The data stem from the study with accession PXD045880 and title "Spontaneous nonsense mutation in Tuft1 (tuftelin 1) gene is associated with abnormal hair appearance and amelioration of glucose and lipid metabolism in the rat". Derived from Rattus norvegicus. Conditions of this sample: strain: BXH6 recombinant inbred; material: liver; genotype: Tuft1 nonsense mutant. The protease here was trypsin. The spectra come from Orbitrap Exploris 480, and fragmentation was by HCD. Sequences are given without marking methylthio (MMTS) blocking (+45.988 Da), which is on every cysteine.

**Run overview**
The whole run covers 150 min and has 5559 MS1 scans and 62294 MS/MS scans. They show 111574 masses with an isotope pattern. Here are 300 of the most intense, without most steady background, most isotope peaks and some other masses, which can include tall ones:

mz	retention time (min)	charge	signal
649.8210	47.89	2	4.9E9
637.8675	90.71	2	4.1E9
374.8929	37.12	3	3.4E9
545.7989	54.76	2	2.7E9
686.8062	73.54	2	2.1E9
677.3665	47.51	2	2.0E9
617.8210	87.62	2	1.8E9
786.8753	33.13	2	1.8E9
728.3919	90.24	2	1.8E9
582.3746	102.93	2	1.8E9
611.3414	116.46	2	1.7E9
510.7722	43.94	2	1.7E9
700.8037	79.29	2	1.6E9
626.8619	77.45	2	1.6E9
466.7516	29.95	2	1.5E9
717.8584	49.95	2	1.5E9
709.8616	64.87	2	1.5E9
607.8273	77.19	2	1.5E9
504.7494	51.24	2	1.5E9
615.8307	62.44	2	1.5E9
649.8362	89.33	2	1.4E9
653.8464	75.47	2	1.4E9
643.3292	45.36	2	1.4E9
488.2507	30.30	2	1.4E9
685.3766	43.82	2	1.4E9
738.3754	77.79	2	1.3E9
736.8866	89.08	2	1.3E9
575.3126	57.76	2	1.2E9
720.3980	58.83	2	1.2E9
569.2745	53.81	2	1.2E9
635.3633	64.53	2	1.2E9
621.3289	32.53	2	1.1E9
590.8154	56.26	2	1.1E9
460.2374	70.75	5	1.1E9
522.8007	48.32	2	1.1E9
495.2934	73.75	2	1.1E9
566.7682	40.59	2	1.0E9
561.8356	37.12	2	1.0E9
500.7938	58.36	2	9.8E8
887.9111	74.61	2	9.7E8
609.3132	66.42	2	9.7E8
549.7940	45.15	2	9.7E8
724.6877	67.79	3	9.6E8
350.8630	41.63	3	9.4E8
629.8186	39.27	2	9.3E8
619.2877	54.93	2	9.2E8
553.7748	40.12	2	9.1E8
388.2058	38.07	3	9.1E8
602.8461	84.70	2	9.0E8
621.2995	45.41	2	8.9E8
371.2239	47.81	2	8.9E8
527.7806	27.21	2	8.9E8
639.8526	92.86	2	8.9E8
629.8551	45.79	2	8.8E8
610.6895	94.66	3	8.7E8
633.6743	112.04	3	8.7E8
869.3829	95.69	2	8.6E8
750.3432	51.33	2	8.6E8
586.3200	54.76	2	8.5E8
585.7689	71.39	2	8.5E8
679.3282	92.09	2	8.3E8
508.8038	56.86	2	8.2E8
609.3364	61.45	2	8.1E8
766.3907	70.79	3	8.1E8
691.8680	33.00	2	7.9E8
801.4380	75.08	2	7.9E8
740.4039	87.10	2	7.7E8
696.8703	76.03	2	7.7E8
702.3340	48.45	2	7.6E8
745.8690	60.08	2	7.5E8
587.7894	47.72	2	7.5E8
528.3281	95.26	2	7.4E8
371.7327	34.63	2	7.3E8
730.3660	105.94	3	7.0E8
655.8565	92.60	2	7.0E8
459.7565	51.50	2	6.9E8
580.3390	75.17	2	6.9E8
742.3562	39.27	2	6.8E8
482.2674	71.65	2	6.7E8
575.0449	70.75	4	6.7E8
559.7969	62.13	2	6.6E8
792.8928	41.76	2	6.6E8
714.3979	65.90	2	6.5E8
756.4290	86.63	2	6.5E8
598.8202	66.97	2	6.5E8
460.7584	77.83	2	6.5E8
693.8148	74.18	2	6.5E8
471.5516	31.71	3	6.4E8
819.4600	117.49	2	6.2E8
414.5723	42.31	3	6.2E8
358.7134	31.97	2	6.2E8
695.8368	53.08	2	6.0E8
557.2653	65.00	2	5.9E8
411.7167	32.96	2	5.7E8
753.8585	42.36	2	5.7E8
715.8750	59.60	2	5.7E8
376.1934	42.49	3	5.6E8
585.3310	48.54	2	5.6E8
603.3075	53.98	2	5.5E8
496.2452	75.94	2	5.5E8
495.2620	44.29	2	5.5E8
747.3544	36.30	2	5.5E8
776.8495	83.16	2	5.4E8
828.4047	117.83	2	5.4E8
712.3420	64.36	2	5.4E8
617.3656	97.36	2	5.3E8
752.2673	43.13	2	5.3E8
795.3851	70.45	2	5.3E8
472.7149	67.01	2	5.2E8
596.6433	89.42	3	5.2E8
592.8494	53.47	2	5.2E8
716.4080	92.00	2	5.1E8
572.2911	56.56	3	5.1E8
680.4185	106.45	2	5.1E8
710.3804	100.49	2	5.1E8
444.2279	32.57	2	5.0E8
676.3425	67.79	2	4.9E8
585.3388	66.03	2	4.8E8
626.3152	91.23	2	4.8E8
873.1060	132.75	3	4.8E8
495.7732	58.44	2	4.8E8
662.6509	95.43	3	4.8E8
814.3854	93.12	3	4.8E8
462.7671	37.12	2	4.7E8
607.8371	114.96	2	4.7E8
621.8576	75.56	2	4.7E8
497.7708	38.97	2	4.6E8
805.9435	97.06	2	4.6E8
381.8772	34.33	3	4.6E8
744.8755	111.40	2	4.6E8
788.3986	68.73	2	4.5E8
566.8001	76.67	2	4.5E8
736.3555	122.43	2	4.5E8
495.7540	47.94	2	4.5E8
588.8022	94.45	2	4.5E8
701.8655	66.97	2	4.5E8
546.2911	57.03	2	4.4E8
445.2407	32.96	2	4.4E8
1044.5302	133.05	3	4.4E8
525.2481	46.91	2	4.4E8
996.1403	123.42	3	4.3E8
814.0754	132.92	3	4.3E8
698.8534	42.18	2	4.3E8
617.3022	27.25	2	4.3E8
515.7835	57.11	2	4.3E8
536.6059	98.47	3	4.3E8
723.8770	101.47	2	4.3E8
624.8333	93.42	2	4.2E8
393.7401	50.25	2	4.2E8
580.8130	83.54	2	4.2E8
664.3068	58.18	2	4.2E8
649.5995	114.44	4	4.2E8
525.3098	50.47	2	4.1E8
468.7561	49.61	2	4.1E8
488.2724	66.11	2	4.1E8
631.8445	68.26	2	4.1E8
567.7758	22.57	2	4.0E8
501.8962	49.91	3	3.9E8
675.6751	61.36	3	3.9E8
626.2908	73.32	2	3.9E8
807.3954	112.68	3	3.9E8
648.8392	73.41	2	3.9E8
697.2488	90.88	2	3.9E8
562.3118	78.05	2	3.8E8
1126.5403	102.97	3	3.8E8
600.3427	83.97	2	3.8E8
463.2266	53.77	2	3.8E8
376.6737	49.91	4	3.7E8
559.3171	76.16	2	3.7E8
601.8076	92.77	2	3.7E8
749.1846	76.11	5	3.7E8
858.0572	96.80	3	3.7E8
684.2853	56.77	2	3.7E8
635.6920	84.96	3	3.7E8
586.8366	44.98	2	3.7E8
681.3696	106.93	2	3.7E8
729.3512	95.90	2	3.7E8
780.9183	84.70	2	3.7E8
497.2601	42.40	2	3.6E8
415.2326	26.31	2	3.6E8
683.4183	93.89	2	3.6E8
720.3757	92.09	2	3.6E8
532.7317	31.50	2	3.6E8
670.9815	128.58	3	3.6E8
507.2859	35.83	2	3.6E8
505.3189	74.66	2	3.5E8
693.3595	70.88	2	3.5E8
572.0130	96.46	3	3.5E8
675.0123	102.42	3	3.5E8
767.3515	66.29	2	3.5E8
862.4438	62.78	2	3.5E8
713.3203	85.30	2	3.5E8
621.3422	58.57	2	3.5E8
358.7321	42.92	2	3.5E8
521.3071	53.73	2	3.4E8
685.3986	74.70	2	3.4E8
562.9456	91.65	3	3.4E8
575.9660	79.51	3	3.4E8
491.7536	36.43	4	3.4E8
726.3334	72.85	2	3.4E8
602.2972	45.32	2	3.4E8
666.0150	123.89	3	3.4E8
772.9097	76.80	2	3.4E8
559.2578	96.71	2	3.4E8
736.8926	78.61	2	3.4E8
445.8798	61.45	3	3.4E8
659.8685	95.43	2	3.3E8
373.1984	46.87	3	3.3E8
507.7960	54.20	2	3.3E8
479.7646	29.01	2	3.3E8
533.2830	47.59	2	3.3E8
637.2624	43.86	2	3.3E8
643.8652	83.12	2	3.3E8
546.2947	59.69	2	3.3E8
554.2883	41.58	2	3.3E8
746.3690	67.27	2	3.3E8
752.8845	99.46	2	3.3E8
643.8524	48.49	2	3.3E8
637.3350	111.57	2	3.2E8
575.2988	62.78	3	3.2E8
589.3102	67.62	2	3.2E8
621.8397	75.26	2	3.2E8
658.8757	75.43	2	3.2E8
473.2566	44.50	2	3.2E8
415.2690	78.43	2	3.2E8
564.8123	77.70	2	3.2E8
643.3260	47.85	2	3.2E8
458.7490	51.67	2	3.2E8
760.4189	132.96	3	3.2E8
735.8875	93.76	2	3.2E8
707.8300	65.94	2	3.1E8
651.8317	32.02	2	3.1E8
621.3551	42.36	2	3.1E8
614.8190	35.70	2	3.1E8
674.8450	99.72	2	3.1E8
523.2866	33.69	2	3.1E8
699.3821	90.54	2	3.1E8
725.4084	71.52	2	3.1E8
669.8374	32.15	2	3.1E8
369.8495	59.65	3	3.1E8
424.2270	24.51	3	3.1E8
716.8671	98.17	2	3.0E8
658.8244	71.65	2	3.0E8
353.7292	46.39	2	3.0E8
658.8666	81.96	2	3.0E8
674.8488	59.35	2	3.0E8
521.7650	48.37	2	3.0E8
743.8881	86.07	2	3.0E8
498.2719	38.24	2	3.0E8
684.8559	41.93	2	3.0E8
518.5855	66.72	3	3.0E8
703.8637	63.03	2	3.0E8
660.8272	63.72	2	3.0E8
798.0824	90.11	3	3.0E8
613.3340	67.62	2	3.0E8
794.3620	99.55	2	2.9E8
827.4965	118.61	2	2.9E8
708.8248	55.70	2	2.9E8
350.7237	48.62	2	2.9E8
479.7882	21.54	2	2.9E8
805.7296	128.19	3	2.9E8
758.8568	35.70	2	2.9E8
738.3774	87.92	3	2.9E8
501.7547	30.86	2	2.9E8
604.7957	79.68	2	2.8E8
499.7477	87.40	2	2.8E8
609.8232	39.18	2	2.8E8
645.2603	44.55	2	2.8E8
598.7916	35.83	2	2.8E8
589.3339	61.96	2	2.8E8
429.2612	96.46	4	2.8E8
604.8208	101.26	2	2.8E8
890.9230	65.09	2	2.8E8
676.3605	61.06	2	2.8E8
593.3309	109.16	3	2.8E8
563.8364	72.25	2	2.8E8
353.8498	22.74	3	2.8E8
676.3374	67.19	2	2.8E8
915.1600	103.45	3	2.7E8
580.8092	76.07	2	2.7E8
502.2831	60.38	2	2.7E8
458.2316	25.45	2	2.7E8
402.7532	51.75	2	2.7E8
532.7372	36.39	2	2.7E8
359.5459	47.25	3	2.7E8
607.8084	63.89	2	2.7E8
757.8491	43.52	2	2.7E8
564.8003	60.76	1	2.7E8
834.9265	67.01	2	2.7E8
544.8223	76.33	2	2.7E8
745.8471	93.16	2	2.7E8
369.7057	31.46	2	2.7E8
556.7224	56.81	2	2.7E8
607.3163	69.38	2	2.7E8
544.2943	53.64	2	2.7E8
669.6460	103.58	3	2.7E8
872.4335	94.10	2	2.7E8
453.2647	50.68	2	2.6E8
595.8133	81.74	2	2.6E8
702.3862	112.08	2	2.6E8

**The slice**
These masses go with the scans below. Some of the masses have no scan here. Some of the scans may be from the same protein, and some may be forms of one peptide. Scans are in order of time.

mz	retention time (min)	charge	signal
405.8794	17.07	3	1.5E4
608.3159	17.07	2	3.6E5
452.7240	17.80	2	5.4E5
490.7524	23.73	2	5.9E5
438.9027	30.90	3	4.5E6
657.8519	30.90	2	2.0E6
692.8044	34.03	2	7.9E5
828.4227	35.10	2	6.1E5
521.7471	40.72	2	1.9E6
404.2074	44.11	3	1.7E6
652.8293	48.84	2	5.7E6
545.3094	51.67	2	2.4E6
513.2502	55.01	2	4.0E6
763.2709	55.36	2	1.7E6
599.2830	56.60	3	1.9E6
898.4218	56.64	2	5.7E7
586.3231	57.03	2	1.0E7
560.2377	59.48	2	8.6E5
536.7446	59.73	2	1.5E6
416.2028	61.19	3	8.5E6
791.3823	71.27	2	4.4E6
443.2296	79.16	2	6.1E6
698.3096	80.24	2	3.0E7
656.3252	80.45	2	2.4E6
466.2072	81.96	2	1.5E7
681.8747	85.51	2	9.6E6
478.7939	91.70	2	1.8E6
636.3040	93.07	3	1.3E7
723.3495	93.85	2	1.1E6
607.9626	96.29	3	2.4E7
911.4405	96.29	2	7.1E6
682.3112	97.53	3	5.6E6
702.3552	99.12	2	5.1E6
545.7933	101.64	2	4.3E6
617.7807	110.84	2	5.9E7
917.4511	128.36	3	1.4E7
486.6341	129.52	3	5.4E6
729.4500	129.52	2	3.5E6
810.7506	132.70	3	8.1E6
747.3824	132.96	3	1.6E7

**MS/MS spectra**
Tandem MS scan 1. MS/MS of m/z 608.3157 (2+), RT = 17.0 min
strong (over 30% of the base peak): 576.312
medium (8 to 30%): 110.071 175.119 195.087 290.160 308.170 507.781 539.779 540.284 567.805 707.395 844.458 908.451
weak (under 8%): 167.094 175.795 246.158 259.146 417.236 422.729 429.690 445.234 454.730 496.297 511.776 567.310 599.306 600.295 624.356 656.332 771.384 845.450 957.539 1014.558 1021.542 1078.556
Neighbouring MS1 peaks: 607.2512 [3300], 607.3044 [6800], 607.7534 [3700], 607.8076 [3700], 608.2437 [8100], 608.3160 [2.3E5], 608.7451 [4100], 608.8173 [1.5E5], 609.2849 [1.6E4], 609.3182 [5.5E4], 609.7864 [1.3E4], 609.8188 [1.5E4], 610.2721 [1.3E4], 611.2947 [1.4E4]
Candidate: HGIHM(+15.99)QHIAR
Probability: 0.99
Protein: Low molecular weight phosphotyrosine protein phosphatase (Acp1, P41498)
Assigned peaks: Imm-H (110.071) | a(2) (167.094) | y(1) (175.119) | b(2) (195.087) | y(2) (246.158) | b(3)-18 (290.160) | b(3) (308.170) | a(4) (417.236) | y(7)-64^2+ (422.729) | b(4) (445.234) | y(7)^2+ (454.730) | y(4) (496.297) | y(9)-64^2+ (507.781) | y(9)^2+ (539.779) | y(9)^2+ 13C (540.284) | precursor-64^2+ (576.312) | precursor-18^2+ (599.306) | y(5) (624.356) | y(6)-64 (707.395) | y(6) (771.384) | y(7)-64 (844.458) | y(7) (908.451) | y(8)-64 (957.539) | y(9)-64 (1014.558) | y(8) (1021.542) | y(9) (1078.556)

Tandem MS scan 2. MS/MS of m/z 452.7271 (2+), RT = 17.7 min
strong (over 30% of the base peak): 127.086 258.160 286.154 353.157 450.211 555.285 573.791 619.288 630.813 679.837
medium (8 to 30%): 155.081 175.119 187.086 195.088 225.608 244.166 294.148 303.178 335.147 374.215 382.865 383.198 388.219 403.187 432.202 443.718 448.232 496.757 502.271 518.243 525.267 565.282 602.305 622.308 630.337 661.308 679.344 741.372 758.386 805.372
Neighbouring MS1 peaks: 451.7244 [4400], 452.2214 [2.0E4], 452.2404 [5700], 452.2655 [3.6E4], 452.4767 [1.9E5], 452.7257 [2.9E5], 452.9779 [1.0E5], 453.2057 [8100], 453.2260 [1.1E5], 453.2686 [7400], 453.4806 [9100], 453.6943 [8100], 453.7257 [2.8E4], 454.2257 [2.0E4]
Candidate: VWTSHM(+15.99)K
Probability: 0.90
Protein: 6-phosphofructo-2-kinase/fructose-2,6-bisphosphatase 1 (Pfkfb1, P07953)
Assigned peaks: a(2) (258.160) | b(2) (286.154) | y(2) (294.148) | y(6)^2+ (403.187) | precursor-18^2+ (443.718) | y(4) (518.243) | y(5) (619.288) | y(6)-64 (741.372) | y(6) (805.372)

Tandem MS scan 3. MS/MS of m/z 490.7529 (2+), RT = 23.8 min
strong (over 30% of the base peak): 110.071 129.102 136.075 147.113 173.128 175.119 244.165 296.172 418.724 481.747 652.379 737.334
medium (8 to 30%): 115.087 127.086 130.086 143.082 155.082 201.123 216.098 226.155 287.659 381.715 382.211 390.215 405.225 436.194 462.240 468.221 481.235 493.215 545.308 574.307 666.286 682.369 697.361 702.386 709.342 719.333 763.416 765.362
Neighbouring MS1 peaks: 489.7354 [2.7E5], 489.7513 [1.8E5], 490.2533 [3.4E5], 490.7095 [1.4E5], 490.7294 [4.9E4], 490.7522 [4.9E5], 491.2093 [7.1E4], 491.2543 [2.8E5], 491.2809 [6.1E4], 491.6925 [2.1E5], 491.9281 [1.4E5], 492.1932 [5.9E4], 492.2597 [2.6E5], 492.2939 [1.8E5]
Candidate: GSGPHGPFPK
Probability: 0.99
Protein: Polypeptide N-acetylgalactosaminyltransferase 11 (Galnt11, Q6P6V1)
Assigned peaks: Imm-H (110.071) | int GP-28 (127.086) | y(1)-18 (129.102) | y(1)-17 (130.086) | y(1) (147.113) | int GP (155.082) | y(2)-18 (226.155) | y(2) (244.165) | y(7)^2+ (390.215) | y(8)^2+ (418.724) | b(5) (436.194) | y(9)^2+ (462.240) | precursor-18^2+ (481.747) | b(6) (493.215) | y(5) (545.308) | y(6) (682.369) | a(8) (709.342) | b(8) (737.334)

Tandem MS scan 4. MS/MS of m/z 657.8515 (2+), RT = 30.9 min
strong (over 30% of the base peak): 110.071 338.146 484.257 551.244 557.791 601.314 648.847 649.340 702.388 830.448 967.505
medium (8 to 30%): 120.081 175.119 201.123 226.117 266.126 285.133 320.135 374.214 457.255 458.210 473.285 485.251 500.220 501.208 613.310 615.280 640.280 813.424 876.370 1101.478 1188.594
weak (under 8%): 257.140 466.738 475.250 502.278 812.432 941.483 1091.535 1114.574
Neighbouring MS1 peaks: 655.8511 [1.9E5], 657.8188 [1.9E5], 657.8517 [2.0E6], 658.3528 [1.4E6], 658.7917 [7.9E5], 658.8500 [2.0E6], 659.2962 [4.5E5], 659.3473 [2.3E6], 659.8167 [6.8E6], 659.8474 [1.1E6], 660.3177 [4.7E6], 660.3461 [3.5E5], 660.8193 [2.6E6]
Candidate: LSFHQTQVAQR
Probability: 0.99
Protein: FAST kinase domain-containing protein 4 (Tbrg4, Q5M9G9)
Assigned peaks: Imm-H (110.071) | Imm-F (120.081) | y(1) (175.119) | b(2) (201.123) | int FH-28 (257.140) | int HQ (266.126) | int FH (285.133) | y(3) (374.214) | a(4) (457.255) | y(4) (473.285) | y(8)-18^2+ (475.250) | y(8)^2+ (484.257) | b(4) (485.251) | y(9)^2+ (557.791) | b(5) (613.310) | precursor-18^2+ (648.847) | precursor-17^2+ (649.340) | y(6) (702.388) | y(7)-18 (812.432) | y(7)-17 (813.424) | y(7) (830.448) | b(8) (941.483) | y(8) (967.505) | y(9) (1114.574)

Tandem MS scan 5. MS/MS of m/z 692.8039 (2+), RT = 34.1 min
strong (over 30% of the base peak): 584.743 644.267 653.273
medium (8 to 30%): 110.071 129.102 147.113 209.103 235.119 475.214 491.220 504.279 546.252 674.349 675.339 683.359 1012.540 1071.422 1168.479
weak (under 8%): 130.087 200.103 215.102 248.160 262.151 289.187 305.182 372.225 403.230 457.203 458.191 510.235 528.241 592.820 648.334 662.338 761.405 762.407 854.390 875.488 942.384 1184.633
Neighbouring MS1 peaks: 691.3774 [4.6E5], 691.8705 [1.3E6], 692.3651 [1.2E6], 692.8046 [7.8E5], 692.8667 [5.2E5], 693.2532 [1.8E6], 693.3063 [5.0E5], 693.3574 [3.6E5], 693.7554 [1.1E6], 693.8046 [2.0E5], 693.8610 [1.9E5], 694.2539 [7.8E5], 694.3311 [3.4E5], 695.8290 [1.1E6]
Candidate: VDSNDSLYGGDSR
Probability: 0.90
Protein: VPS35 endosomal protein-sorting factor-like (Vps35l, Q5XI83)
Assigned peaks: b(2) (215.102) | y(2) (262.151) | y(5) (491.220) | y(8) (854.390)

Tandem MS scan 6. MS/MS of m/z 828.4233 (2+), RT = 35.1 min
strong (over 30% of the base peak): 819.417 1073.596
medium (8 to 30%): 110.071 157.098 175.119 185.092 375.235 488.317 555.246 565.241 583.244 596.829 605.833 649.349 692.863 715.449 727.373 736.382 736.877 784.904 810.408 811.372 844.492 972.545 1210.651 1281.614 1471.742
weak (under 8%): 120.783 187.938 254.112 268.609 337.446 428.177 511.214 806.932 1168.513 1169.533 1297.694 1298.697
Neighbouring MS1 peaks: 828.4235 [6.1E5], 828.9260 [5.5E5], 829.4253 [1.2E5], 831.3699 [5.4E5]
Candidate: SPSSSHTQENLITVR
Probability: 0.99
Protein: Interferon regulatory factor 9 (Irf9, A0A8I5ZQE9)
Assigned peaks: Imm-H (110.071) | a(2) (157.098) | y(1) (175.119) | b(2) (185.092) | b(3)-18 (254.112) | y(3) (375.235) | b(5)-18 (428.177) | y(4) (488.317) | b(6)-18 (565.241) | b(6) (583.244) | y(10)-18^2+ (596.829) | y(10)^2+ (605.833) | y(11)^2+ (649.349) | y(12)^2+ (692.863) | y(6) (715.449) | y(13)-18^2+ (727.373) | y(13)^2+ (736.382) | y(13)^2+ 13C (736.877) | y(14)^2+ (784.904) | precursor-18^2+ (819.417) | y(7) (844.492) | y(8) (972.545) | y(9) (1073.596) | b(11) (1168.513) | y(10) (1210.651) | b(12) (1281.614) | y(11) (1297.694) | y(11) 13C (1298.697) | y(13) (1471.742)

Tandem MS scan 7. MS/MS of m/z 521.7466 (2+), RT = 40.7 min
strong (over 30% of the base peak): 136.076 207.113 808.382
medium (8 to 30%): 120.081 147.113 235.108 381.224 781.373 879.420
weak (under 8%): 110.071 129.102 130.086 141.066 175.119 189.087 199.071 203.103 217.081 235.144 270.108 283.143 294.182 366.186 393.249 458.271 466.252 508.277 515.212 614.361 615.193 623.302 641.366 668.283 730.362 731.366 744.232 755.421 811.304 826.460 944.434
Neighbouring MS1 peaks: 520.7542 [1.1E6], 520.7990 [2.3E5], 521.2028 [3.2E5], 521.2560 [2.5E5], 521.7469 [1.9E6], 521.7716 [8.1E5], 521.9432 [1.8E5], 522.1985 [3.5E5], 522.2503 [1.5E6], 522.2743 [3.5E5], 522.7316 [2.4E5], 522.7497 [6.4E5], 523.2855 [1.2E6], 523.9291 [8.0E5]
Candidate: YAGQDDVFK
Probability: 0.99
Protein: Kinesin family member 13B (Kif13b, A0ABK0LK29)
Assigned peaks: Imm-F (120.081) | y(1)-18 (129.102) | y(1)-17 (130.086) | Imm-Y (136.076) | y(1) (147.113) | a(2) (207.113) | b(2) (235.108) | y(2) (294.182) | y(3) (393.249) | y(4) (508.277) | y(5) (623.302) | y(7) (808.382) | y(8) (879.420)

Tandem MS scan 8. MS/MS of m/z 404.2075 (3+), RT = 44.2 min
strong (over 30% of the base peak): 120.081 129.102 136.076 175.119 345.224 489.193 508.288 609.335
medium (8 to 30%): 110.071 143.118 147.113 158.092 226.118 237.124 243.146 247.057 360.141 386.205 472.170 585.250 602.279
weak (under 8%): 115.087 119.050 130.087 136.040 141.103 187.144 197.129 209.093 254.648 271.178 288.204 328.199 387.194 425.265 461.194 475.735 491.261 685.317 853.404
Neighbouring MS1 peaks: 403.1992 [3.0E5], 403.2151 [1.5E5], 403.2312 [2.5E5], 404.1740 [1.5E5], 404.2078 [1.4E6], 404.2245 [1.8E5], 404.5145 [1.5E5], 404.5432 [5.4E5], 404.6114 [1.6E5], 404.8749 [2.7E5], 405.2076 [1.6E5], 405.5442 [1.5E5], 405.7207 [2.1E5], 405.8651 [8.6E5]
Candidate: NKPCITYGLR
Probability: 0.98
Protein: Cytosolic non-specific dipeptidase (Cndp2, Q6Q0N1)
Assigned peaks: Imm-Y (136.076) | y(1)-17 (158.092) | y(1) (175.119) | b(2)-17 (226.118) | b(2) (243.146) | int PC (247.057) | y(4)^2+ (254.648) | y(2)-17 (271.178) | y(2) (288.204) | y(3)-17 (328.199) | y(3) (345.224) | int PCI (360.141) | b(4)-17 (472.170) | y(8)-18^2+ (475.735) | b(4) (489.193) | y(4)-17 (491.261) | y(4) (508.288) | b(5)-17 (585.250) | b(5) (602.279) | y(5) (609.335) | b(6)-18 (685.317) | y(7)-18 (853.404)

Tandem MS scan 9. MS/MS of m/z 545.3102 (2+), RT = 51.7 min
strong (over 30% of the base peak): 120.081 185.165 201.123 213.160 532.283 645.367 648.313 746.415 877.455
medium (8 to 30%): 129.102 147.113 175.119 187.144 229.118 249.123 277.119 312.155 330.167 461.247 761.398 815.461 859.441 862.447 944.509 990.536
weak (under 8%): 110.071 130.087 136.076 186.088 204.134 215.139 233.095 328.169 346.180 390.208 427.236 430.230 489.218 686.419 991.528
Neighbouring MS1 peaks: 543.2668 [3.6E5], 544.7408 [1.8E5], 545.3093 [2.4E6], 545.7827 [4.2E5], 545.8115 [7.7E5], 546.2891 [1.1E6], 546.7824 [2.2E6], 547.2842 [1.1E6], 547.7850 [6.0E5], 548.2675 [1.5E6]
Candidate: VLMTLAAQSR
Probability: 0.99
Protein: FAST kinase domain-containing protein 4 (Tbrg4, Q5M9G9)
Assigned peaks: y(1) (175.119) | a(2) (185.165) | int TL-28 (187.144) | b(2) (213.160) | int TL (215.139) | int MT (233.095) | int LMT-18 (328.169) | int LMT (346.180) | y(3) (390.208) | b(4)-18 (427.236) | y(8)-18^2+ (430.230) | y(4) (461.247) | y(5) (532.283) | y(6) (645.367) | y(7) (746.415) | y(8)-18 (859.441) | y(8) (877.455) | y(9) (990.536)

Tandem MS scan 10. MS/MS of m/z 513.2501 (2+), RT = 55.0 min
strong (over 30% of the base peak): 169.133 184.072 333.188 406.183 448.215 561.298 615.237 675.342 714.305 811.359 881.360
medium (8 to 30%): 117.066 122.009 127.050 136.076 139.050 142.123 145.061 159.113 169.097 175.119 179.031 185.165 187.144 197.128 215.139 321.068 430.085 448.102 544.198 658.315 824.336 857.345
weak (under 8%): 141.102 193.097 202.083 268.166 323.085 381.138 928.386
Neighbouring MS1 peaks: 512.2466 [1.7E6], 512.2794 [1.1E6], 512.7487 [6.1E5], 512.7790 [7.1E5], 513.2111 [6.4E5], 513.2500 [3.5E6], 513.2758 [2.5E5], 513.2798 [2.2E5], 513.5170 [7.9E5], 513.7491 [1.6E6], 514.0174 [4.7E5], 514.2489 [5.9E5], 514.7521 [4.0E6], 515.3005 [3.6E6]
Candidate: LTPVAYGCR
Probability: 0.99
Protein: 6-phosphofructo-2-kinase/fructose-2,6-bisphosphatase 1 (Pfkfb1, P07953) (or a close relative)
Assigned peaks: Imm-Y (136.076) | y(1) (175.119) | a(2) (187.144) | b(2)-18 (197.128) | b(2) (215.139) | int PVA (268.166) | y(3) (381.138) | y(7)^2+ (406.183) | y(4) (544.198) | y(5) (615.237) | y(6) (714.305) | y(7) (811.359)

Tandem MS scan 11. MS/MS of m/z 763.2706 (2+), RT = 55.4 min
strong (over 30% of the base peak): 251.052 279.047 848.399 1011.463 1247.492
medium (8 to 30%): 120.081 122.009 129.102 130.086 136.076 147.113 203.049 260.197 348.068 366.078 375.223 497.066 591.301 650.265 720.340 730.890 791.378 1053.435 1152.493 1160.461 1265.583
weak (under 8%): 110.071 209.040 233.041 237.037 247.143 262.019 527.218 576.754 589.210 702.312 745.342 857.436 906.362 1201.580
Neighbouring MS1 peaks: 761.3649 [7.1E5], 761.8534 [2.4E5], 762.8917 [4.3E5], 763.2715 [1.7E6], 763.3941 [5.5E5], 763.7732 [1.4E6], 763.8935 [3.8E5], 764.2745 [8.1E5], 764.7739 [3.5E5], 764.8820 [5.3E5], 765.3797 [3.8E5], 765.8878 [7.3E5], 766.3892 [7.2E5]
Candidate: CESCYGAESEDIK
Probability: 0.99
Protein: Endoplasmic reticulum-Golgi intermediate compartment protein (Ergic3, D3ZU83)
Assigned peaks: a(1) (122.009) | y(1)-18 (129.102) | y(1)-17 (130.086) | Imm-Y (136.076) | y(1) (147.113) | int SC-28 (209.040) | int SC (237.037) | a(2) (251.052) | y(2) (260.197) | b(2) (279.047) | b(3)-18 (348.068) | b(3) (366.078) | y(3) (375.223) | b(4)-18 (497.066) | y(5) (591.301) | y(6) (720.340) | y(7) (791.378) | y(8) (848.399) | y(9) (1011.463) | y(10) (1160.461) | y(11) (1247.492)

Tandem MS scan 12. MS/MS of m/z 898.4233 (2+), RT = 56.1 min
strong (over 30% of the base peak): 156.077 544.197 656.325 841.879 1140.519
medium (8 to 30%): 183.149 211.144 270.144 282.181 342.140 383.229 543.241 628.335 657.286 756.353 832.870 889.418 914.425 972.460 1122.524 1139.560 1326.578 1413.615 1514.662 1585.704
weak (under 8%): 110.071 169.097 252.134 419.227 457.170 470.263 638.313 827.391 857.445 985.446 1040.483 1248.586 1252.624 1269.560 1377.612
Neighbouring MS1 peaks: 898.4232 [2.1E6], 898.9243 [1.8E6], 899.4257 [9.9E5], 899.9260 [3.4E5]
Candidate: TRLEELDDFEEGSQK
Probability: 0.90
Protein: VPS35 endosomal protein-sorting factor-like (Vps35l, Q5XI83)
Assigned peaks: y(4) (419.227) | b(7) (857.445) | precursor-18^2+ (889.418) | b(8) (972.460) | b(10) (1248.586) | b(11) (1377.612)

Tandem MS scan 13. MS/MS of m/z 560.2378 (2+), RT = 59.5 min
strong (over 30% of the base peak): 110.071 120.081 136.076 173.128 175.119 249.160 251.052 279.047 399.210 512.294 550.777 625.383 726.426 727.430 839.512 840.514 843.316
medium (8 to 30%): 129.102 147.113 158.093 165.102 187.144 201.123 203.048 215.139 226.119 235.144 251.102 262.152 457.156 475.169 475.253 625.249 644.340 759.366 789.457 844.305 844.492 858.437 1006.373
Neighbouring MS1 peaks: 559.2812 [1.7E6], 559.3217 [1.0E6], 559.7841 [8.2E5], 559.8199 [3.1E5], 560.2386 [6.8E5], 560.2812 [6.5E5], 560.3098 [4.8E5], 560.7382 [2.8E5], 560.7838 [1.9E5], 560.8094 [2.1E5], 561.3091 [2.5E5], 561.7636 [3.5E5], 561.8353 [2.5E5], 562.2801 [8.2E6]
Candidate: IYSMCVDSR
Probability: 0.99
Protein: VPS35 endosomal protein-sorting factor-like (Vps35l, Q5XI83)
Assigned peaks: Imm-Y (136.076) | y(1)-17 (158.093) | y(1) (175.119) | a(2) (249.160) | y(2) (262.152) | y(5) (625.249) | y(7) (843.316) | y(8) (1006.373)

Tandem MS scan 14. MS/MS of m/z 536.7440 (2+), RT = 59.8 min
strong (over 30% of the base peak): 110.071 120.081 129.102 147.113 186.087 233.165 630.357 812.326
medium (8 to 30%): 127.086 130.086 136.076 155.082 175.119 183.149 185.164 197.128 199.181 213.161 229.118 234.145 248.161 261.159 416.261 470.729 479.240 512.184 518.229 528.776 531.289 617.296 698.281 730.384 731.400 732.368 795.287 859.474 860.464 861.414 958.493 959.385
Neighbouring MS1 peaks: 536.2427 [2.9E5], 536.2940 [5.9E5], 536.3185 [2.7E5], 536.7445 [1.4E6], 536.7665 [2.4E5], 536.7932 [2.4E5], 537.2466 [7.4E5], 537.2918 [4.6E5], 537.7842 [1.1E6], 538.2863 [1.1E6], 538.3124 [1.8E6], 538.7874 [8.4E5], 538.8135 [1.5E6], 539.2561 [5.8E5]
Candidate: LFNSVCESK
Probability: 0.99
Protein: N(alpha)-acetyltransferase 15, NatA auxiliary subunit (Naa15, D3ZD89)
Assigned peaks: Imm-F (120.081) | y(1)-18 (129.102) | y(1)-17 (130.086) | y(1) (147.113) | a(2) (233.165) | y(2) (234.145) | b(2) (261.159) | y(4) (512.184) | y(6) (698.281) | y(7) (812.326) | y(8) (959.385)

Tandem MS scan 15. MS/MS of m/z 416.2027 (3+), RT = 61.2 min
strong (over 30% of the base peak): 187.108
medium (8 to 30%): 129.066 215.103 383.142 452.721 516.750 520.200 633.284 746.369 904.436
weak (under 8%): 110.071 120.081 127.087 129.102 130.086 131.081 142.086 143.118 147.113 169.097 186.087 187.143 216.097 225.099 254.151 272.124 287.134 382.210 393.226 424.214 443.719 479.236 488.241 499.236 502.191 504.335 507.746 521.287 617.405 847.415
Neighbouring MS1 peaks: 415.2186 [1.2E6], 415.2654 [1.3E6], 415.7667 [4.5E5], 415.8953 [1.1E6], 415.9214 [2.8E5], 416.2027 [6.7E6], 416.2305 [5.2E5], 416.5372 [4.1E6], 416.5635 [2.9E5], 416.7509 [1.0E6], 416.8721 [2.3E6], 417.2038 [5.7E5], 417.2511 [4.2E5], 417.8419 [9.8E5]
Candidate: DVGAGTLLHSCK
Probability: 0.99
Protein: Cytosolic non-specific dipeptidase (Cndp2, Q6Q0N1)
Assigned peaks: Imm-H (110.071) | int GA (129.066) | y(1)-18 (129.102) | y(1)-17 (130.086) | y(1) (147.113) | int GAG (186.087) | a(2) (187.108) | b(2) (215.103) | int HS (225.099) | b(3) (272.124) | int GAGT (287.134) | y(3) (383.142) | y(7)^2+ (424.214) | y(8)-18^2+ (443.719) | y(8)^2+ (452.721) | y(9)-18^2+ (479.236) | y(9)^2+ (488.241) | y(4)-18 (502.191) | y(10)-18^2+ (507.746) | y(10)^2+ (516.750) | y(4) (520.200) | y(5) (633.284) | y(6) (746.369) | y(7) (847.415) | y(8) (904.436)

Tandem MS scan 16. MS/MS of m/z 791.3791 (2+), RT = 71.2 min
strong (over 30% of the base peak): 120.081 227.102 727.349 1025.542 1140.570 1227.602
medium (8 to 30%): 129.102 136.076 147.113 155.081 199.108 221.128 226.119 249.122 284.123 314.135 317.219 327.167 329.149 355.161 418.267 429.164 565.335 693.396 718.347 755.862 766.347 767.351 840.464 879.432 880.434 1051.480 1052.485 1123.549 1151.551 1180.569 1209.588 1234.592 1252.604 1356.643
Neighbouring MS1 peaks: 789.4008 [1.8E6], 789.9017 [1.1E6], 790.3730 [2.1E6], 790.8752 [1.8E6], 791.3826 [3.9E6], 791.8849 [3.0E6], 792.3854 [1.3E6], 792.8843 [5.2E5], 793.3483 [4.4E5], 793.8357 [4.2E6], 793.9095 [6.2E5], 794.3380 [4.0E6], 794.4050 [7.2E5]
Candidate: AGPESDGQFQFTGIK
Probability: 0.99
Protein: ATP synthase F(0) complex subunit k, mitochondrial (Atp5mk, Q9JJW3)
Assigned peaks: Imm-F (120.081) | y(1)-18 (129.102) | y(1) (147.113) | int GP (155.081) | int PE-28 (199.108) | int FT-28 (221.128) | b(3) (226.119) | int PE (227.102) | int FT (249.122) | int GPE (284.123) | int PES (314.135) | y(3) (317.219) | a(4) (327.167) | b(4) (355.161) | y(4) (418.267) | int PESD (429.164) | y(5) (565.335) | y(6) (693.396) | y(13)-18^2+ (718.347) | y(13)^2+ (727.349) | y(14)^2+ (755.862) | y(7) (840.464) | y(9) (1025.542) | y(10)-17 (1123.549) | y(10) (1140.570) | y(11)-18 (1209.588) | y(11) (1227.602) | y(12) (1356.643)

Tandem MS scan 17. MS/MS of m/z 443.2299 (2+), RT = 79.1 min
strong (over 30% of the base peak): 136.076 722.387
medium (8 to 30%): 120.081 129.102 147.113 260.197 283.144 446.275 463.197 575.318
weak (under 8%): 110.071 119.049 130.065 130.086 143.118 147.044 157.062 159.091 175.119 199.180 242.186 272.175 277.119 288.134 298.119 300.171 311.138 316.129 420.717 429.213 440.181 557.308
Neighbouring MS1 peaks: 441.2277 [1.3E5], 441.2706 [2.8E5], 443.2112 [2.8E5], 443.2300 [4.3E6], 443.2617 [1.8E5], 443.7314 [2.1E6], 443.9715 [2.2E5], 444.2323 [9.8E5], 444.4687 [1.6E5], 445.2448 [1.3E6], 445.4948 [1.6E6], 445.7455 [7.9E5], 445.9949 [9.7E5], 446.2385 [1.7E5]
Candidate: YFM(+15.99)APLK
Probability: 0.65
Protein: Vav guanine nucleotide exchange factor 3 (Vav3, F1LWB1), if the peptide is right
Assigned peaks: Imm-F (120.081) | y(1)-18 (129.102) | y(1)-17 (130.086) | Imm-Y (136.076) | y(1) (147.113) | y(2)-18 (242.186) | y(2) (260.197) | a(2) (283.144) | b(2) (311.138) | int M(+15.99)AP (316.129) | int M(+15.99)APL (429.213) | int FM(+15.99)AP (463.197) | y(5) (575.318) | y(6) (722.387)

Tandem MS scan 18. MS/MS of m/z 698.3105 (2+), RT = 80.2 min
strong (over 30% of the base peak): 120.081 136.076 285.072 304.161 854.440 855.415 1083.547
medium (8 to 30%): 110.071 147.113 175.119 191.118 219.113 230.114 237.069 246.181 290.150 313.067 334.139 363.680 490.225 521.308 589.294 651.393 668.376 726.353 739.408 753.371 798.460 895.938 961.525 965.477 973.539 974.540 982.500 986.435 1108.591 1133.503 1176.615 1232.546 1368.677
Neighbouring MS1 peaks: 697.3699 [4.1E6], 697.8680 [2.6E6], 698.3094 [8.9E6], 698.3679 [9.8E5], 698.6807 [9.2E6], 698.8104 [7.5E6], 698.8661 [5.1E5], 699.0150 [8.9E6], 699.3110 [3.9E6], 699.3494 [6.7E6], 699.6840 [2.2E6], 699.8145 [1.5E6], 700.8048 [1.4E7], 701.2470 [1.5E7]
Candidate: YCTQDAFFQVK
Probability: 0.99
Protein: Delta(3,5)-Delta(2,4)-dienoyl-CoA isomerase, mitochondrial (Ech1, Q62651)
Assigned peaks: Imm-F (120.081) | Imm-Y (136.076) | y(1) (147.113) | int AF-28 (191.118) | int AF (219.113) | int TQ (230.114) | y(2) (246.181) | a(2) (285.072) | b(2) (313.067) | int DAF (334.139) | y(4) (521.308) | y(5) (668.376) | y(6) (739.408) | y(7) (854.440) | y(8)-17 (965.477) | y(8) (982.500) | y(9) (1083.547) | y(10) (1232.546)

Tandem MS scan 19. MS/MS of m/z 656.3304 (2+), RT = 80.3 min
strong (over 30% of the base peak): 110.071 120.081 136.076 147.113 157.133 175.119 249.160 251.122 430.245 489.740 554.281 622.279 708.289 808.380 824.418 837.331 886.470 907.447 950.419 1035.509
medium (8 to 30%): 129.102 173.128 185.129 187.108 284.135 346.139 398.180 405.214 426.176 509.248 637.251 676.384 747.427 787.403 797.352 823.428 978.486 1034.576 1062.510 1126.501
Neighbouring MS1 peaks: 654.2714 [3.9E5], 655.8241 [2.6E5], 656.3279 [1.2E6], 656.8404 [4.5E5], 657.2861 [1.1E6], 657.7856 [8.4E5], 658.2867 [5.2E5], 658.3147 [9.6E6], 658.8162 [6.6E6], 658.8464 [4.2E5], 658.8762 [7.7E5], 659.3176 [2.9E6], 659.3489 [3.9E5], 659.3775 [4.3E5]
Candidate: LYQVSVGQCLR
Probability: 0.99
Protein: Polypeptide N-acetylgalactosaminyltransferase 11 (Galnt11, Q6P6V1)
Assigned peaks: Imm-Y (136.076) | y(1) (175.119) | a(2) (249.160) | b(3) (405.214) | y(9)-18^2+ (509.248) | y(5) (622.279) | y(7) (808.380) | y(8) (907.447) | y(9) (1035.509)
Likely interfering peptide: ESFLEACQNAR, 2+, precursor 657.29. Ions: y(5) (637.251) | y(6) (708.289) | y(7) (837.331) | y(8) (950.419)

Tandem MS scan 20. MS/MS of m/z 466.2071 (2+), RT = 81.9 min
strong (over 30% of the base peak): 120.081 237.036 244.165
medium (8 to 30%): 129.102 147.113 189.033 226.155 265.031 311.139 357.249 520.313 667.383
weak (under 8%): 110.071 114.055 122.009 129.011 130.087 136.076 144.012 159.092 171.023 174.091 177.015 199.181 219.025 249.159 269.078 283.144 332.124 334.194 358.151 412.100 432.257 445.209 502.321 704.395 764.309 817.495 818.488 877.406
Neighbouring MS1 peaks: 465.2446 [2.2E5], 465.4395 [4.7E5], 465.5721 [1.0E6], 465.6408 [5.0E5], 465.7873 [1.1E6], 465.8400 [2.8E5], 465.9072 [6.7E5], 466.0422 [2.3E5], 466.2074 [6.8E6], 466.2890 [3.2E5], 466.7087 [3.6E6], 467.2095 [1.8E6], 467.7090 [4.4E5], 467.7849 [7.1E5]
Candidate: DCFYIPK
Probability: 0.99
Protein: Kynureninase (Kynu, P70712)
Assigned peaks: Imm-F (120.081) | y(1)-18 (129.102) | y(1)-17 (130.087) | Imm-Y (136.076) | y(1) (147.113) | y(2)-18 (226.155) | a(2) (237.036) | y(2) (244.165) | b(2) (265.031) | int FY-28 (283.144) | int FY (311.139) | y(5)^2+ (334.194) | y(3) (357.249) | b(3) (412.100) | y(4) (520.313) | y(5) (667.383)

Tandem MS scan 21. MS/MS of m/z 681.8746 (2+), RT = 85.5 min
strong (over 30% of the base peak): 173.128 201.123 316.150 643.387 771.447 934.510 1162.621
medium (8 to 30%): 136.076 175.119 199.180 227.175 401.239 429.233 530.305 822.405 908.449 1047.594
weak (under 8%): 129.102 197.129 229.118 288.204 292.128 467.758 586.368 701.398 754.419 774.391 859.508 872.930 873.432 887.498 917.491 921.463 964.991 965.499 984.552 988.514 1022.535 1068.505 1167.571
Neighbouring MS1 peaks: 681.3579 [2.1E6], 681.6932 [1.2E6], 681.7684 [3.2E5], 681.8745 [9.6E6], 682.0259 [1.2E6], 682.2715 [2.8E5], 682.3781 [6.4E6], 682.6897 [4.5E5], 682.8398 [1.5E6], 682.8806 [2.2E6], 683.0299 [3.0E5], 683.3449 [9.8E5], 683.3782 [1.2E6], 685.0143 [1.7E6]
Candidate: SLDIYQLQNLR
Probability: 0.99
Protein: Carotenoid-cleaving dioxygenase, mitochondrial (Q7TP70)
Assigned peaks: Imm-Y (136.076) | a(2) (173.128) | y(1) (175.119) | b(2) (201.123) | int LD (229.118) | y(2) (288.204) | int YQ (292.128) | b(3) (316.150) | a(4) (401.239) | b(4) (429.233) | y(7)^2+ (467.758) | y(4) (530.305) | y(5) (643.387) | y(6)-17 (754.419) | y(6) (771.447) | y(7)-17 (917.491) | y(7) (934.510) | y(8) (1047.594) | y(9) (1162.621)

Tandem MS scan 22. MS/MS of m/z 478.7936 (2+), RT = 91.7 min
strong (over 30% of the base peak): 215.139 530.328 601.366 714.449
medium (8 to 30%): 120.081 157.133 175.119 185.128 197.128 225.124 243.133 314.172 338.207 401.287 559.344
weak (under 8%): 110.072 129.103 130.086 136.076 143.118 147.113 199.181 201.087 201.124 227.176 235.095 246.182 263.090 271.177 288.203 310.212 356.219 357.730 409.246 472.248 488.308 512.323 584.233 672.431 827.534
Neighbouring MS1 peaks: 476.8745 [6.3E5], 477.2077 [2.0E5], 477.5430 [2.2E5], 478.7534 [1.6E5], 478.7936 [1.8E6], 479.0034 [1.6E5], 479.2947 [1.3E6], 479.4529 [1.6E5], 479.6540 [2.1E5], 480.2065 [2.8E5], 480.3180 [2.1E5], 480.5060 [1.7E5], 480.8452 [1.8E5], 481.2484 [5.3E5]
Candidate: ELLAELLR
Probability: 0.99
Protein: FAST kinase domain-containing protein 4 (Tbrg4, Q5M9G9)
Assigned peaks: int LA-28 (157.133) | y(1) (175.119) | int LA (185.128) | int LL-28 (199.181) | int AE (201.087) | a(2) (215.139) | b(2)-18 (225.124) | int LL (227.176) | b(2) (243.133) | y(2)-17 (271.177) | y(2) (288.203) | int LAE (314.172) | b(3)-18 (338.207) | b(3) (356.219) | y(6)^2+ (357.730) | y(3) (401.287) | b(4)-18 (409.246) | y(4)-18 (512.323) | y(4) (530.328) | y(5) (601.366) | y(6) (714.449) | y(7) (827.534)

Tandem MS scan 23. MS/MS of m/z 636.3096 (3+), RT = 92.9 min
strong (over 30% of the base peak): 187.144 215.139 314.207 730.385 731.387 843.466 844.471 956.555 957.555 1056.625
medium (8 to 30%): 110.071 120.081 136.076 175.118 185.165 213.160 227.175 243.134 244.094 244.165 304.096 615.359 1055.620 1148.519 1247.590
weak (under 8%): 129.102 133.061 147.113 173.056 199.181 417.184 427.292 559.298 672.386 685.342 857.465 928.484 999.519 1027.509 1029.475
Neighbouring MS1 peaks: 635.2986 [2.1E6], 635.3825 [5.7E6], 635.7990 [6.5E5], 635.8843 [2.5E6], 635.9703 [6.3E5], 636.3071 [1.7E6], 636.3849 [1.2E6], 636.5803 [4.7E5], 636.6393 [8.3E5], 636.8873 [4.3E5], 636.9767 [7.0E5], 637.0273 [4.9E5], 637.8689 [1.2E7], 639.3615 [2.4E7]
Candidate: IEGDMIVCAAYAHELPK at M+1
Probability: 0.85
Protein: Large ribosomal subunit protein uL18 (Rpl5, P09895)
Assigned peaks: Imm-H (110.071) | y(1)-18 (129.102) | Imm-Y (136.076) | y(1) (147.113) | a(2) (215.139) | b(2) (243.134) | y(2) (244.165) | int GDM (304.096) | y(8) (928.484) | y(9) (999.519) | y(10) (1148.519) | y(11) (1247.590)

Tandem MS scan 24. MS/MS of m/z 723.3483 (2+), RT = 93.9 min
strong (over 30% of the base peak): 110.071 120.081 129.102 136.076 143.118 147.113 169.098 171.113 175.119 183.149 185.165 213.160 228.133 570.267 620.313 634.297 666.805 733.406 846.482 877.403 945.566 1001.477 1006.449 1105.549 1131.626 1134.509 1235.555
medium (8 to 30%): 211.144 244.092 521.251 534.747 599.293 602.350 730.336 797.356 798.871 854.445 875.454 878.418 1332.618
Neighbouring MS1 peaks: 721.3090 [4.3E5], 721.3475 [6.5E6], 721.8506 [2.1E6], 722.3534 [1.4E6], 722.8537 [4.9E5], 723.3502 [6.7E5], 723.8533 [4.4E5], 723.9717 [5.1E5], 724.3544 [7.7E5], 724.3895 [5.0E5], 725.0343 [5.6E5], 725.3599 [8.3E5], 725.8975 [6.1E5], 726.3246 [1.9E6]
Candidate: IPTQEFMNYFR
Probability: 0.99
Protein: cGMP-inhibited 3',5'-cyclic phosphodiesterase 3B (Pde3b, Q63085)
Assigned peaks: Imm-F (120.081) | Imm-Y (136.076) | y(1) (175.119) | a(2) (183.149) | b(2) (211.144) | y(4) (599.293) | y(10)^2+ (666.805) | y(5) (730.336) | y(6) (877.403) | y(7) (1006.449) | y(8) (1134.509) | y(9) (1235.555) | y(10) (1332.618)

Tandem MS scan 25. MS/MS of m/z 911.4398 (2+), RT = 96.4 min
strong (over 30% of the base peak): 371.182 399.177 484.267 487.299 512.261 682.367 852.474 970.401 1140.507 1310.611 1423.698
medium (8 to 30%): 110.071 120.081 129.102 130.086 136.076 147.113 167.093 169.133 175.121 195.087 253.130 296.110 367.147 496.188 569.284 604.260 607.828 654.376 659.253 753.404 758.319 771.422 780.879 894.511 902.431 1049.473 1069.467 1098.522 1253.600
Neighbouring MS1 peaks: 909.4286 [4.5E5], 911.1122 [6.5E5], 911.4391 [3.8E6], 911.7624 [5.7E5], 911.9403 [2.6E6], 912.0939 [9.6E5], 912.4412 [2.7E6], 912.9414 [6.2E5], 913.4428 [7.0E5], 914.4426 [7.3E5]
Candidate: GFGHIGIAVPDVYEACK
Probability: 0.99
Protein: Lactoylglutathione lyase (Glo1, Q6P7Q4)
Assigned peaks: Imm-H (110.071) | Imm-F (120.081) | y(1)-18 (129.102) | y(1)-17 (130.086) | Imm-Y (136.076) | y(1) (147.113) | int GH-28 (167.093) | int GH (195.087) | y(2) (296.110) | y(3) (367.147) | a(4) (371.182) | b(4) (399.177) | a(5) (484.267) | y(4) (496.188) | b(5) (512.261) | b(6) (569.284) | int PDVYE (604.260) | a(7) (654.376) | y(5) (659.253) | b(7) (682.367) | b(8) (753.404) | y(6) (758.319) | y(14)^2+ (780.879) | b(9) (852.474) | precursor-18^2+ (902.431) | y(8) (970.401) | y(9) (1069.467) | y(10) (1140.507) | y(11) (1253.600) | y(12) (1310.611) | y(13) (1423.698)

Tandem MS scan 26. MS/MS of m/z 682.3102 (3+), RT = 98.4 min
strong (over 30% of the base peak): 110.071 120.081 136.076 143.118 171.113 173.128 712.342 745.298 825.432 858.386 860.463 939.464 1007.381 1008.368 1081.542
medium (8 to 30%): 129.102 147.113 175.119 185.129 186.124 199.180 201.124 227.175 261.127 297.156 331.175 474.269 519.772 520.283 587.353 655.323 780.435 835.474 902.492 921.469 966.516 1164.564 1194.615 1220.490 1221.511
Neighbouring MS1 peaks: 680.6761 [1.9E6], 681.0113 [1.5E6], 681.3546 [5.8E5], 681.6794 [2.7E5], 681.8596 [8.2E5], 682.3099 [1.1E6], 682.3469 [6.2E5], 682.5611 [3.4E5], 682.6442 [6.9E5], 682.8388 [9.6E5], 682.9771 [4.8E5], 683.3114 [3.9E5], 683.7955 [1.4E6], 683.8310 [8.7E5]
Candidate: HFIEQGINVCLCQSYAK
Probability: 0.99
Protein: Aspartate aminotransferase, mitochondrial (Got2, P00507)
Assigned peaks: Imm-H (110.071) | Imm-F (120.081) | y(1)-18 (129.102) | Imm-Y (136.076) | y(1) (147.113) | y(2)-17 (201.124) | b(9)^2+ (519.772) | b(5) (655.323) | b(6) (712.342) | y(6) (745.298) | b(7) (825.432) | y(7) (858.386) | b(8)-18 (921.469) | b(8) (939.464) | y(8) (1007.381) | y(10) (1220.490)
Likely interfering peptide: VALDMTTLTIMR, 2+, precursor 682.87. Ions: b(2) (171.113) | y(1) (175.119) | y(7) (835.474) | y(8) (966.516) | y(9) (1081.542) | y(10) (1194.615)

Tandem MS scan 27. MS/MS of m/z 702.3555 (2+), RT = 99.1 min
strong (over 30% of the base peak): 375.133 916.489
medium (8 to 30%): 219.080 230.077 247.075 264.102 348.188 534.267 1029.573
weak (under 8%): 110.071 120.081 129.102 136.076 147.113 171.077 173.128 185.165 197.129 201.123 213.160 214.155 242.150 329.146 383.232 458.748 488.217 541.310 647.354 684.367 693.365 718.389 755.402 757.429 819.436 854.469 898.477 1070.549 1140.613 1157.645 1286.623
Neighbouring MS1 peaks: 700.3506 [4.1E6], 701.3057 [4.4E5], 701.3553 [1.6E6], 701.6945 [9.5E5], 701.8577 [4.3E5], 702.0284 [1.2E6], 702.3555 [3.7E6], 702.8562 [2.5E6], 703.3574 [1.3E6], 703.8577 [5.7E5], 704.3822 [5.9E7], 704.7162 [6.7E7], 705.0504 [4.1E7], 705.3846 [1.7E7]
Candidate: DMQLPTALWSGGK
Probability: 0.99
Protein: Lysosomal acid lipase/cholesteryl ester hydrolase (Lipa, Q64194)
Assigned peaks: y(1)-18 (129.102) | y(1) (147.113) | int QL-28 (214.155) | a(2) (219.080) | int QL (242.150) | b(2) (247.075) | y(4) (348.188) | b(3) (375.133) | int LPTA (383.232) | y(9)^2+ (458.748) | b(4) (488.217) | y(5) (534.267) | y(6) (647.354) | y(7) (718.389) | y(8) (819.436) | y(9)-18 (898.477) | y(9) (916.489) | y(10) (1029.573) | y(11)-17 (1140.613)

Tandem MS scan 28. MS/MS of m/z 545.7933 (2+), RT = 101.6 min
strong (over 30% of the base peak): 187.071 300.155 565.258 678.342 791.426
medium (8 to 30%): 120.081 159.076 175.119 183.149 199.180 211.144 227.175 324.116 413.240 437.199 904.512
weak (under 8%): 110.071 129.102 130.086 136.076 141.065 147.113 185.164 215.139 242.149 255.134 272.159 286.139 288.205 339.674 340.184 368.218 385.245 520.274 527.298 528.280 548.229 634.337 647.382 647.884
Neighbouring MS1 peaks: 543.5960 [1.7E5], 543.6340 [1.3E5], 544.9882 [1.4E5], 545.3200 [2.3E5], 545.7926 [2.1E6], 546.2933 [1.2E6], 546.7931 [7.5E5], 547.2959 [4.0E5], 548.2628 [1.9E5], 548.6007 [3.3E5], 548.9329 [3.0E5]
Candidate: GELLLQLCR
Probability: 0.99
Protein: N(alpha)-acetyltransferase 15, NatA auxiliary subunit (Naa15, D3ZD89)
Assigned peaks: a(2) (159.076) | y(1) (175.119) | b(2) (187.071) | int LL-28 (199.180) | int LL (227.175) | int LQ (242.149) | a(3) (272.159) | b(3) (300.155) | y(2) (324.116) | y(5)^2+ (339.674) | a(4) (385.245) | b(4) (413.240) | y(3) (437.199) | y(4)-17 (548.229) | y(4) (565.258) | y(5) (678.342) | y(6) (791.426) | y(7) (904.512)

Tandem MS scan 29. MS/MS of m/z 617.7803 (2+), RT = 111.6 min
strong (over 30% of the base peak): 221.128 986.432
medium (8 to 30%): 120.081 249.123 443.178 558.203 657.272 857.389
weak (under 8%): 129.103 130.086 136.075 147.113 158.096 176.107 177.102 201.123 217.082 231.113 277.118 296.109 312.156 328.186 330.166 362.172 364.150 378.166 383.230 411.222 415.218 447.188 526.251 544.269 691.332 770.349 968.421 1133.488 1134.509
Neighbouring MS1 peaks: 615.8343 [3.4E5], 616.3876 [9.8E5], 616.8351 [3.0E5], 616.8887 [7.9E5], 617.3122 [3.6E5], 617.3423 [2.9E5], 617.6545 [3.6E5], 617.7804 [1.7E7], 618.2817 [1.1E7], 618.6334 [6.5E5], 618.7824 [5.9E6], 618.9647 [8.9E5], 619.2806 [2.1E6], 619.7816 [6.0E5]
Candidate: TFESLVDFCK
Probability: 0.99
Protein: Hydroxyacyl-coenzyme A dehydrogenase, mitochondrial (Hadh, Q9WVK7)
Assigned peaks: Imm-F (120.081) | y(1)-18 (129.103) | y(1)-17 (130.086) | y(1) (147.113) | int SL (201.123) | int ES (217.082) | a(2) (221.128) | b(2)-18 (231.113) | b(2) (249.123) | int FE (277.118) | y(2) (296.109) | int ESL-18 (312.156) | int LVD (328.186) | int ESL (330.166) | int VDF (362.172) | int FES (364.150) | b(3) (378.166) | int SLVD (415.218) | y(3) (443.178) | b(4)-18 (447.188) | y(4) (558.203) | y(5) (657.272) | y(7) (857.389) | y(8)-18 (968.421) | y(8) (986.432)

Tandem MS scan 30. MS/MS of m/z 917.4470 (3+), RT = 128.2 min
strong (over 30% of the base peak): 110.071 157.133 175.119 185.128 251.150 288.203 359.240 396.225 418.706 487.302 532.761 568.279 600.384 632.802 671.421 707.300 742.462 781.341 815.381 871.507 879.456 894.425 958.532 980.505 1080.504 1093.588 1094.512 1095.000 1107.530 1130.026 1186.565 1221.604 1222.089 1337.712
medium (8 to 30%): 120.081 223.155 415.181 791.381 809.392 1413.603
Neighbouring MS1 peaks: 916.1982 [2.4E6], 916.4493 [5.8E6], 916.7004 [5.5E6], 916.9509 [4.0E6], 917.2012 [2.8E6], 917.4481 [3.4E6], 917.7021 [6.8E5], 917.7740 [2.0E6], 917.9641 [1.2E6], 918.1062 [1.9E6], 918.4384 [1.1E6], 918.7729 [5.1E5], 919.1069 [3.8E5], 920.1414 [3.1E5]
Candidate: HLAEFTHVEAECPFLTFEDLLSR
Probability: 0.90
Protein: Asparagine--tRNA ligase, cytoplasmic (Nars1, F1LPV0)
Assigned peaks: Imm-H (110.071) | Imm-F (120.081) | y(1) (175.119) | a(2) (223.155) | b(2) (251.150) | b(7)^2+ (418.706) | b(9)^2+ (532.761) | b(10)^2+ (568.279) | b(11)^2+ (632.802) | b(12)^2+ (707.300) | y(7) (879.456) | y(8) (980.505) | y(9) (1093.588) | y(11) (1337.712) | b(12) (1413.603)

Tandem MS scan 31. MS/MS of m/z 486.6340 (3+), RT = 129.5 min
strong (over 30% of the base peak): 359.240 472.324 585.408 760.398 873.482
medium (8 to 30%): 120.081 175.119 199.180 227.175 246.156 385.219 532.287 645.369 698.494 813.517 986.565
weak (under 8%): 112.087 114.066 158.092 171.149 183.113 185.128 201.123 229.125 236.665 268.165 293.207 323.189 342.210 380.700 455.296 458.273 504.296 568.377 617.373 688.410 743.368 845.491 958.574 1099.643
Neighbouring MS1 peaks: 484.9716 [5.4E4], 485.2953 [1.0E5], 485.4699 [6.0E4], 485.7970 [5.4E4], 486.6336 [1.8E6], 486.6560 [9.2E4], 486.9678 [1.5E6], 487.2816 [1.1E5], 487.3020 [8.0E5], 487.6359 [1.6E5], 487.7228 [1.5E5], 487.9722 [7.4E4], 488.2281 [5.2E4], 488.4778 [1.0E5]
Candidate: RLDFLDILLLAR
Probability: 0.99
Protein: Cytochrome P450 4A10 (Cyp4a10, P08516)
Assigned peaks: Imm-R-17 (112.087) | Imm-F (120.081) | y(1)-17 (158.092) | y(1) (175.119) | int LA (185.128) | int IL-28 (199.180) | int IL (227.175) | y(4)^2+ (236.665) | y(2) (246.156) | y(5)^2+ (293.207) | b(5)^2+ (323.189) | y(3)-17 (342.210) | y(3) (359.240) | b(6)^2+ (380.700) | b(3) (385.219) | y(4)-17 (455.296) | y(4) (472.324) | a(4) (504.296) | b(4) (532.287) | y(5)-17 (568.377) | y(5) (585.408) | a(5) (617.373) | b(5) (645.369) | y(6) (698.494) | b(6)-17 (743.368) | b(6) (760.398) | y(7) (813.517) | a(7) (845.491) | b(7) (873.482) | a(8) (958.574) | b(8) (986.565) | b(9) (1099.643)

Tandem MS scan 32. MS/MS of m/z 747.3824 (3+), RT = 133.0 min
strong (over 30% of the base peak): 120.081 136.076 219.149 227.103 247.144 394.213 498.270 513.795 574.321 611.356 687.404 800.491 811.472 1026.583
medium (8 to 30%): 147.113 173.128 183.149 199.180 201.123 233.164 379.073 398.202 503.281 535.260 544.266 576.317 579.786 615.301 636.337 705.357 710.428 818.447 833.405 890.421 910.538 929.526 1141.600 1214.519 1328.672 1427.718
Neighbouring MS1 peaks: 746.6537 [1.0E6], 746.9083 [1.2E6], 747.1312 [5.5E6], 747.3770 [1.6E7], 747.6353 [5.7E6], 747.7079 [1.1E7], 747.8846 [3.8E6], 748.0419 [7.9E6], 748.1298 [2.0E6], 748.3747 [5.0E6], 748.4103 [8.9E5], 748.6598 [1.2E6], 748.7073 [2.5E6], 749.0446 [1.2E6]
Candidate: VFFIESICNDPEIIAENIK
Probability: 0.90
Protein: 6-phosphofructo-2-kinase/fructose-2,6-bisphosphatase 1 (Pfkfb1, P07953)
Assigned peaks: Imm-F (120.081) | y(1) (147.113) | int SI-28 (173.128) | int SI (201.123) | a(2) (219.149) | int PE (227.103) | b(2) (247.144) | int CND (379.073) | b(3) (394.213) | y(4) (503.281) | y(9)^2+ (513.795) | y(5) (574.321) | b(5) (636.337) | y(6) (687.404) | b(6)-18 (705.357) | y(7) (800.491) | b(7)-18 (818.447) | y(8) (929.526) | y(9) (1026.583) | y(10) (1141.600) | b(10) (1214.519)

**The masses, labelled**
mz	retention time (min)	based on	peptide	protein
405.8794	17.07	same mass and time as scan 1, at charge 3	HGIHM(+15.99)QHIAR	Acp1
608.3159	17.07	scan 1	HGIHM(+15.99)QHIAR	Acp1
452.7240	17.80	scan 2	VWTSHM(+15.99)K	Pfkfb1
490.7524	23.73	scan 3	GSGPHGPFPK	Galnt11
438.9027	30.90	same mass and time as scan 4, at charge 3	LSFHQTQVAQR	Tbrg4
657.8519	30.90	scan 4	LSFHQTQVAQR	Tbrg4
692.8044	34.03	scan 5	VDSNDSLYGGDSR	Vps35l
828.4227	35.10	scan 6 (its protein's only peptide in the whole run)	SPSSSHTQENLITVR	Irf9 (rests on one peptide)
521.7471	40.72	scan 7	YAGQDDVFK	Kif13b
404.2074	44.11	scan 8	NKPCITYGLR	Cndp2
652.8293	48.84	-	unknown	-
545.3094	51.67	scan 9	VLMTLAAQSR	Tbrg4
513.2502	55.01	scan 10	LTPVAYGCR	Pfkfb1 (or a close relative)
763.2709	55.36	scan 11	CESCYGAESEDIK	Ergic3
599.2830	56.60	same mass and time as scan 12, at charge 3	TRLEELDDFEEGSQK	Vps35l
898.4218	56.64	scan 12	TRLEELDDFEEGSQK	Vps35l
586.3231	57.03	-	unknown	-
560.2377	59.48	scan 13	IYSMCVDSR	Vps35l
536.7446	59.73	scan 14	LFNSVCESK	Naa15
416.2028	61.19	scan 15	DVGAGTLLHSCK	Cndp2
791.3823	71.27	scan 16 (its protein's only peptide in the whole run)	AGPESDGQFQFTGIK	Atp5mk (rests on one peptide)
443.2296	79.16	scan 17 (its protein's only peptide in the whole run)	YFM(+15.99)APLK (uncertain)	Vav3, if the peptide is right (rests on one peptide)
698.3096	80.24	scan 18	YCTQDAFFQVK	Ech1
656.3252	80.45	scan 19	LYQVSVGQCLR	Galnt11
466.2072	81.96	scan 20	DCFYIPK	Kynu
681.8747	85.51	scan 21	SLDIYQLQNLR	Carotenoid-cleaving dioxygenase, mitochondrial (Q7TP70)
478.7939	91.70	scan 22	ELLAELLR	Tbrg4
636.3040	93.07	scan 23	IEGDMIVCAAYAHELPK at M+1	Rpl5
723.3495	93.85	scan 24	IPTQEFMNYFR	Pde3b
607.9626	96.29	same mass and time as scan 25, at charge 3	GFGHIGIAVPDVYEACK	Glo1
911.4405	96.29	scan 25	GFGHIGIAVPDVYEACK	Glo1
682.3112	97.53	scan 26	HFIEQGINVCLCQSYAK	Got2
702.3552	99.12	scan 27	DMQLPTALWSGGK	Lipa
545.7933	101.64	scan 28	GELLLQLCR	Naa15
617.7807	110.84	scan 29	TFESLVDFCK	Hadh
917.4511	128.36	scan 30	HLAEFTHVEAECPFLTFEDLLSR	Nars1
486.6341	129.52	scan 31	RLDFLDILLLAR	Cyp4a10
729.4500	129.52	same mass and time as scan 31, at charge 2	RLDFLDILLLAR	Cyp4a10
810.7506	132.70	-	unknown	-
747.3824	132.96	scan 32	VFFIESICNDPEIIAENIK	Pfkfb1

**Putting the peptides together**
- Scans 2, 10 and 32: 3 peptides of 6-phosphofructo-2-kinase/fructose-2,6-bisphosphatase 1 (Pfkfb1, P07953). These scans cover residues 154-172, 301-307 and 425-433 of its 471 residues. 1 of the peptides could also come from a close relative.
- Scans 3 and 19: 2 peptides of Polypeptide N-acetylgalactosaminyltransferase 11 (Galnt11, Q6P6V1). These scans cover residues 44-53 and 570-580 of its 608 residues.
- Scans 4, 9 and 22: 3 peptides of FAST kinase domain-containing protein 4 (Tbrg4, Q5M9G9). These scans cover residues 200-207, 259-268 and 303-313 of its 629 residues.
- Scans 5, 12 and 13: 3 peptides of VPS35 endosomal protein-sorting factor-like (Vps35l, Q5XI83). These scans cover residues 160-174, 249-257 and 816-828 of its 936 residues.
- Scans 8 and 15: 2 peptides of Cytosolic non-specific dipeptidase (Cndp2, Q6Q0N1). These scans cover residues 202-211 and 290-301 of its 475 residues.
- Scans 14 and 28: 2 peptides of N(alpha)-acetyltransferase 15, NatA auxiliary subunit (Naa15, D3ZD89). These scans cover residues 231-239 and 715-723 of its 865 residues.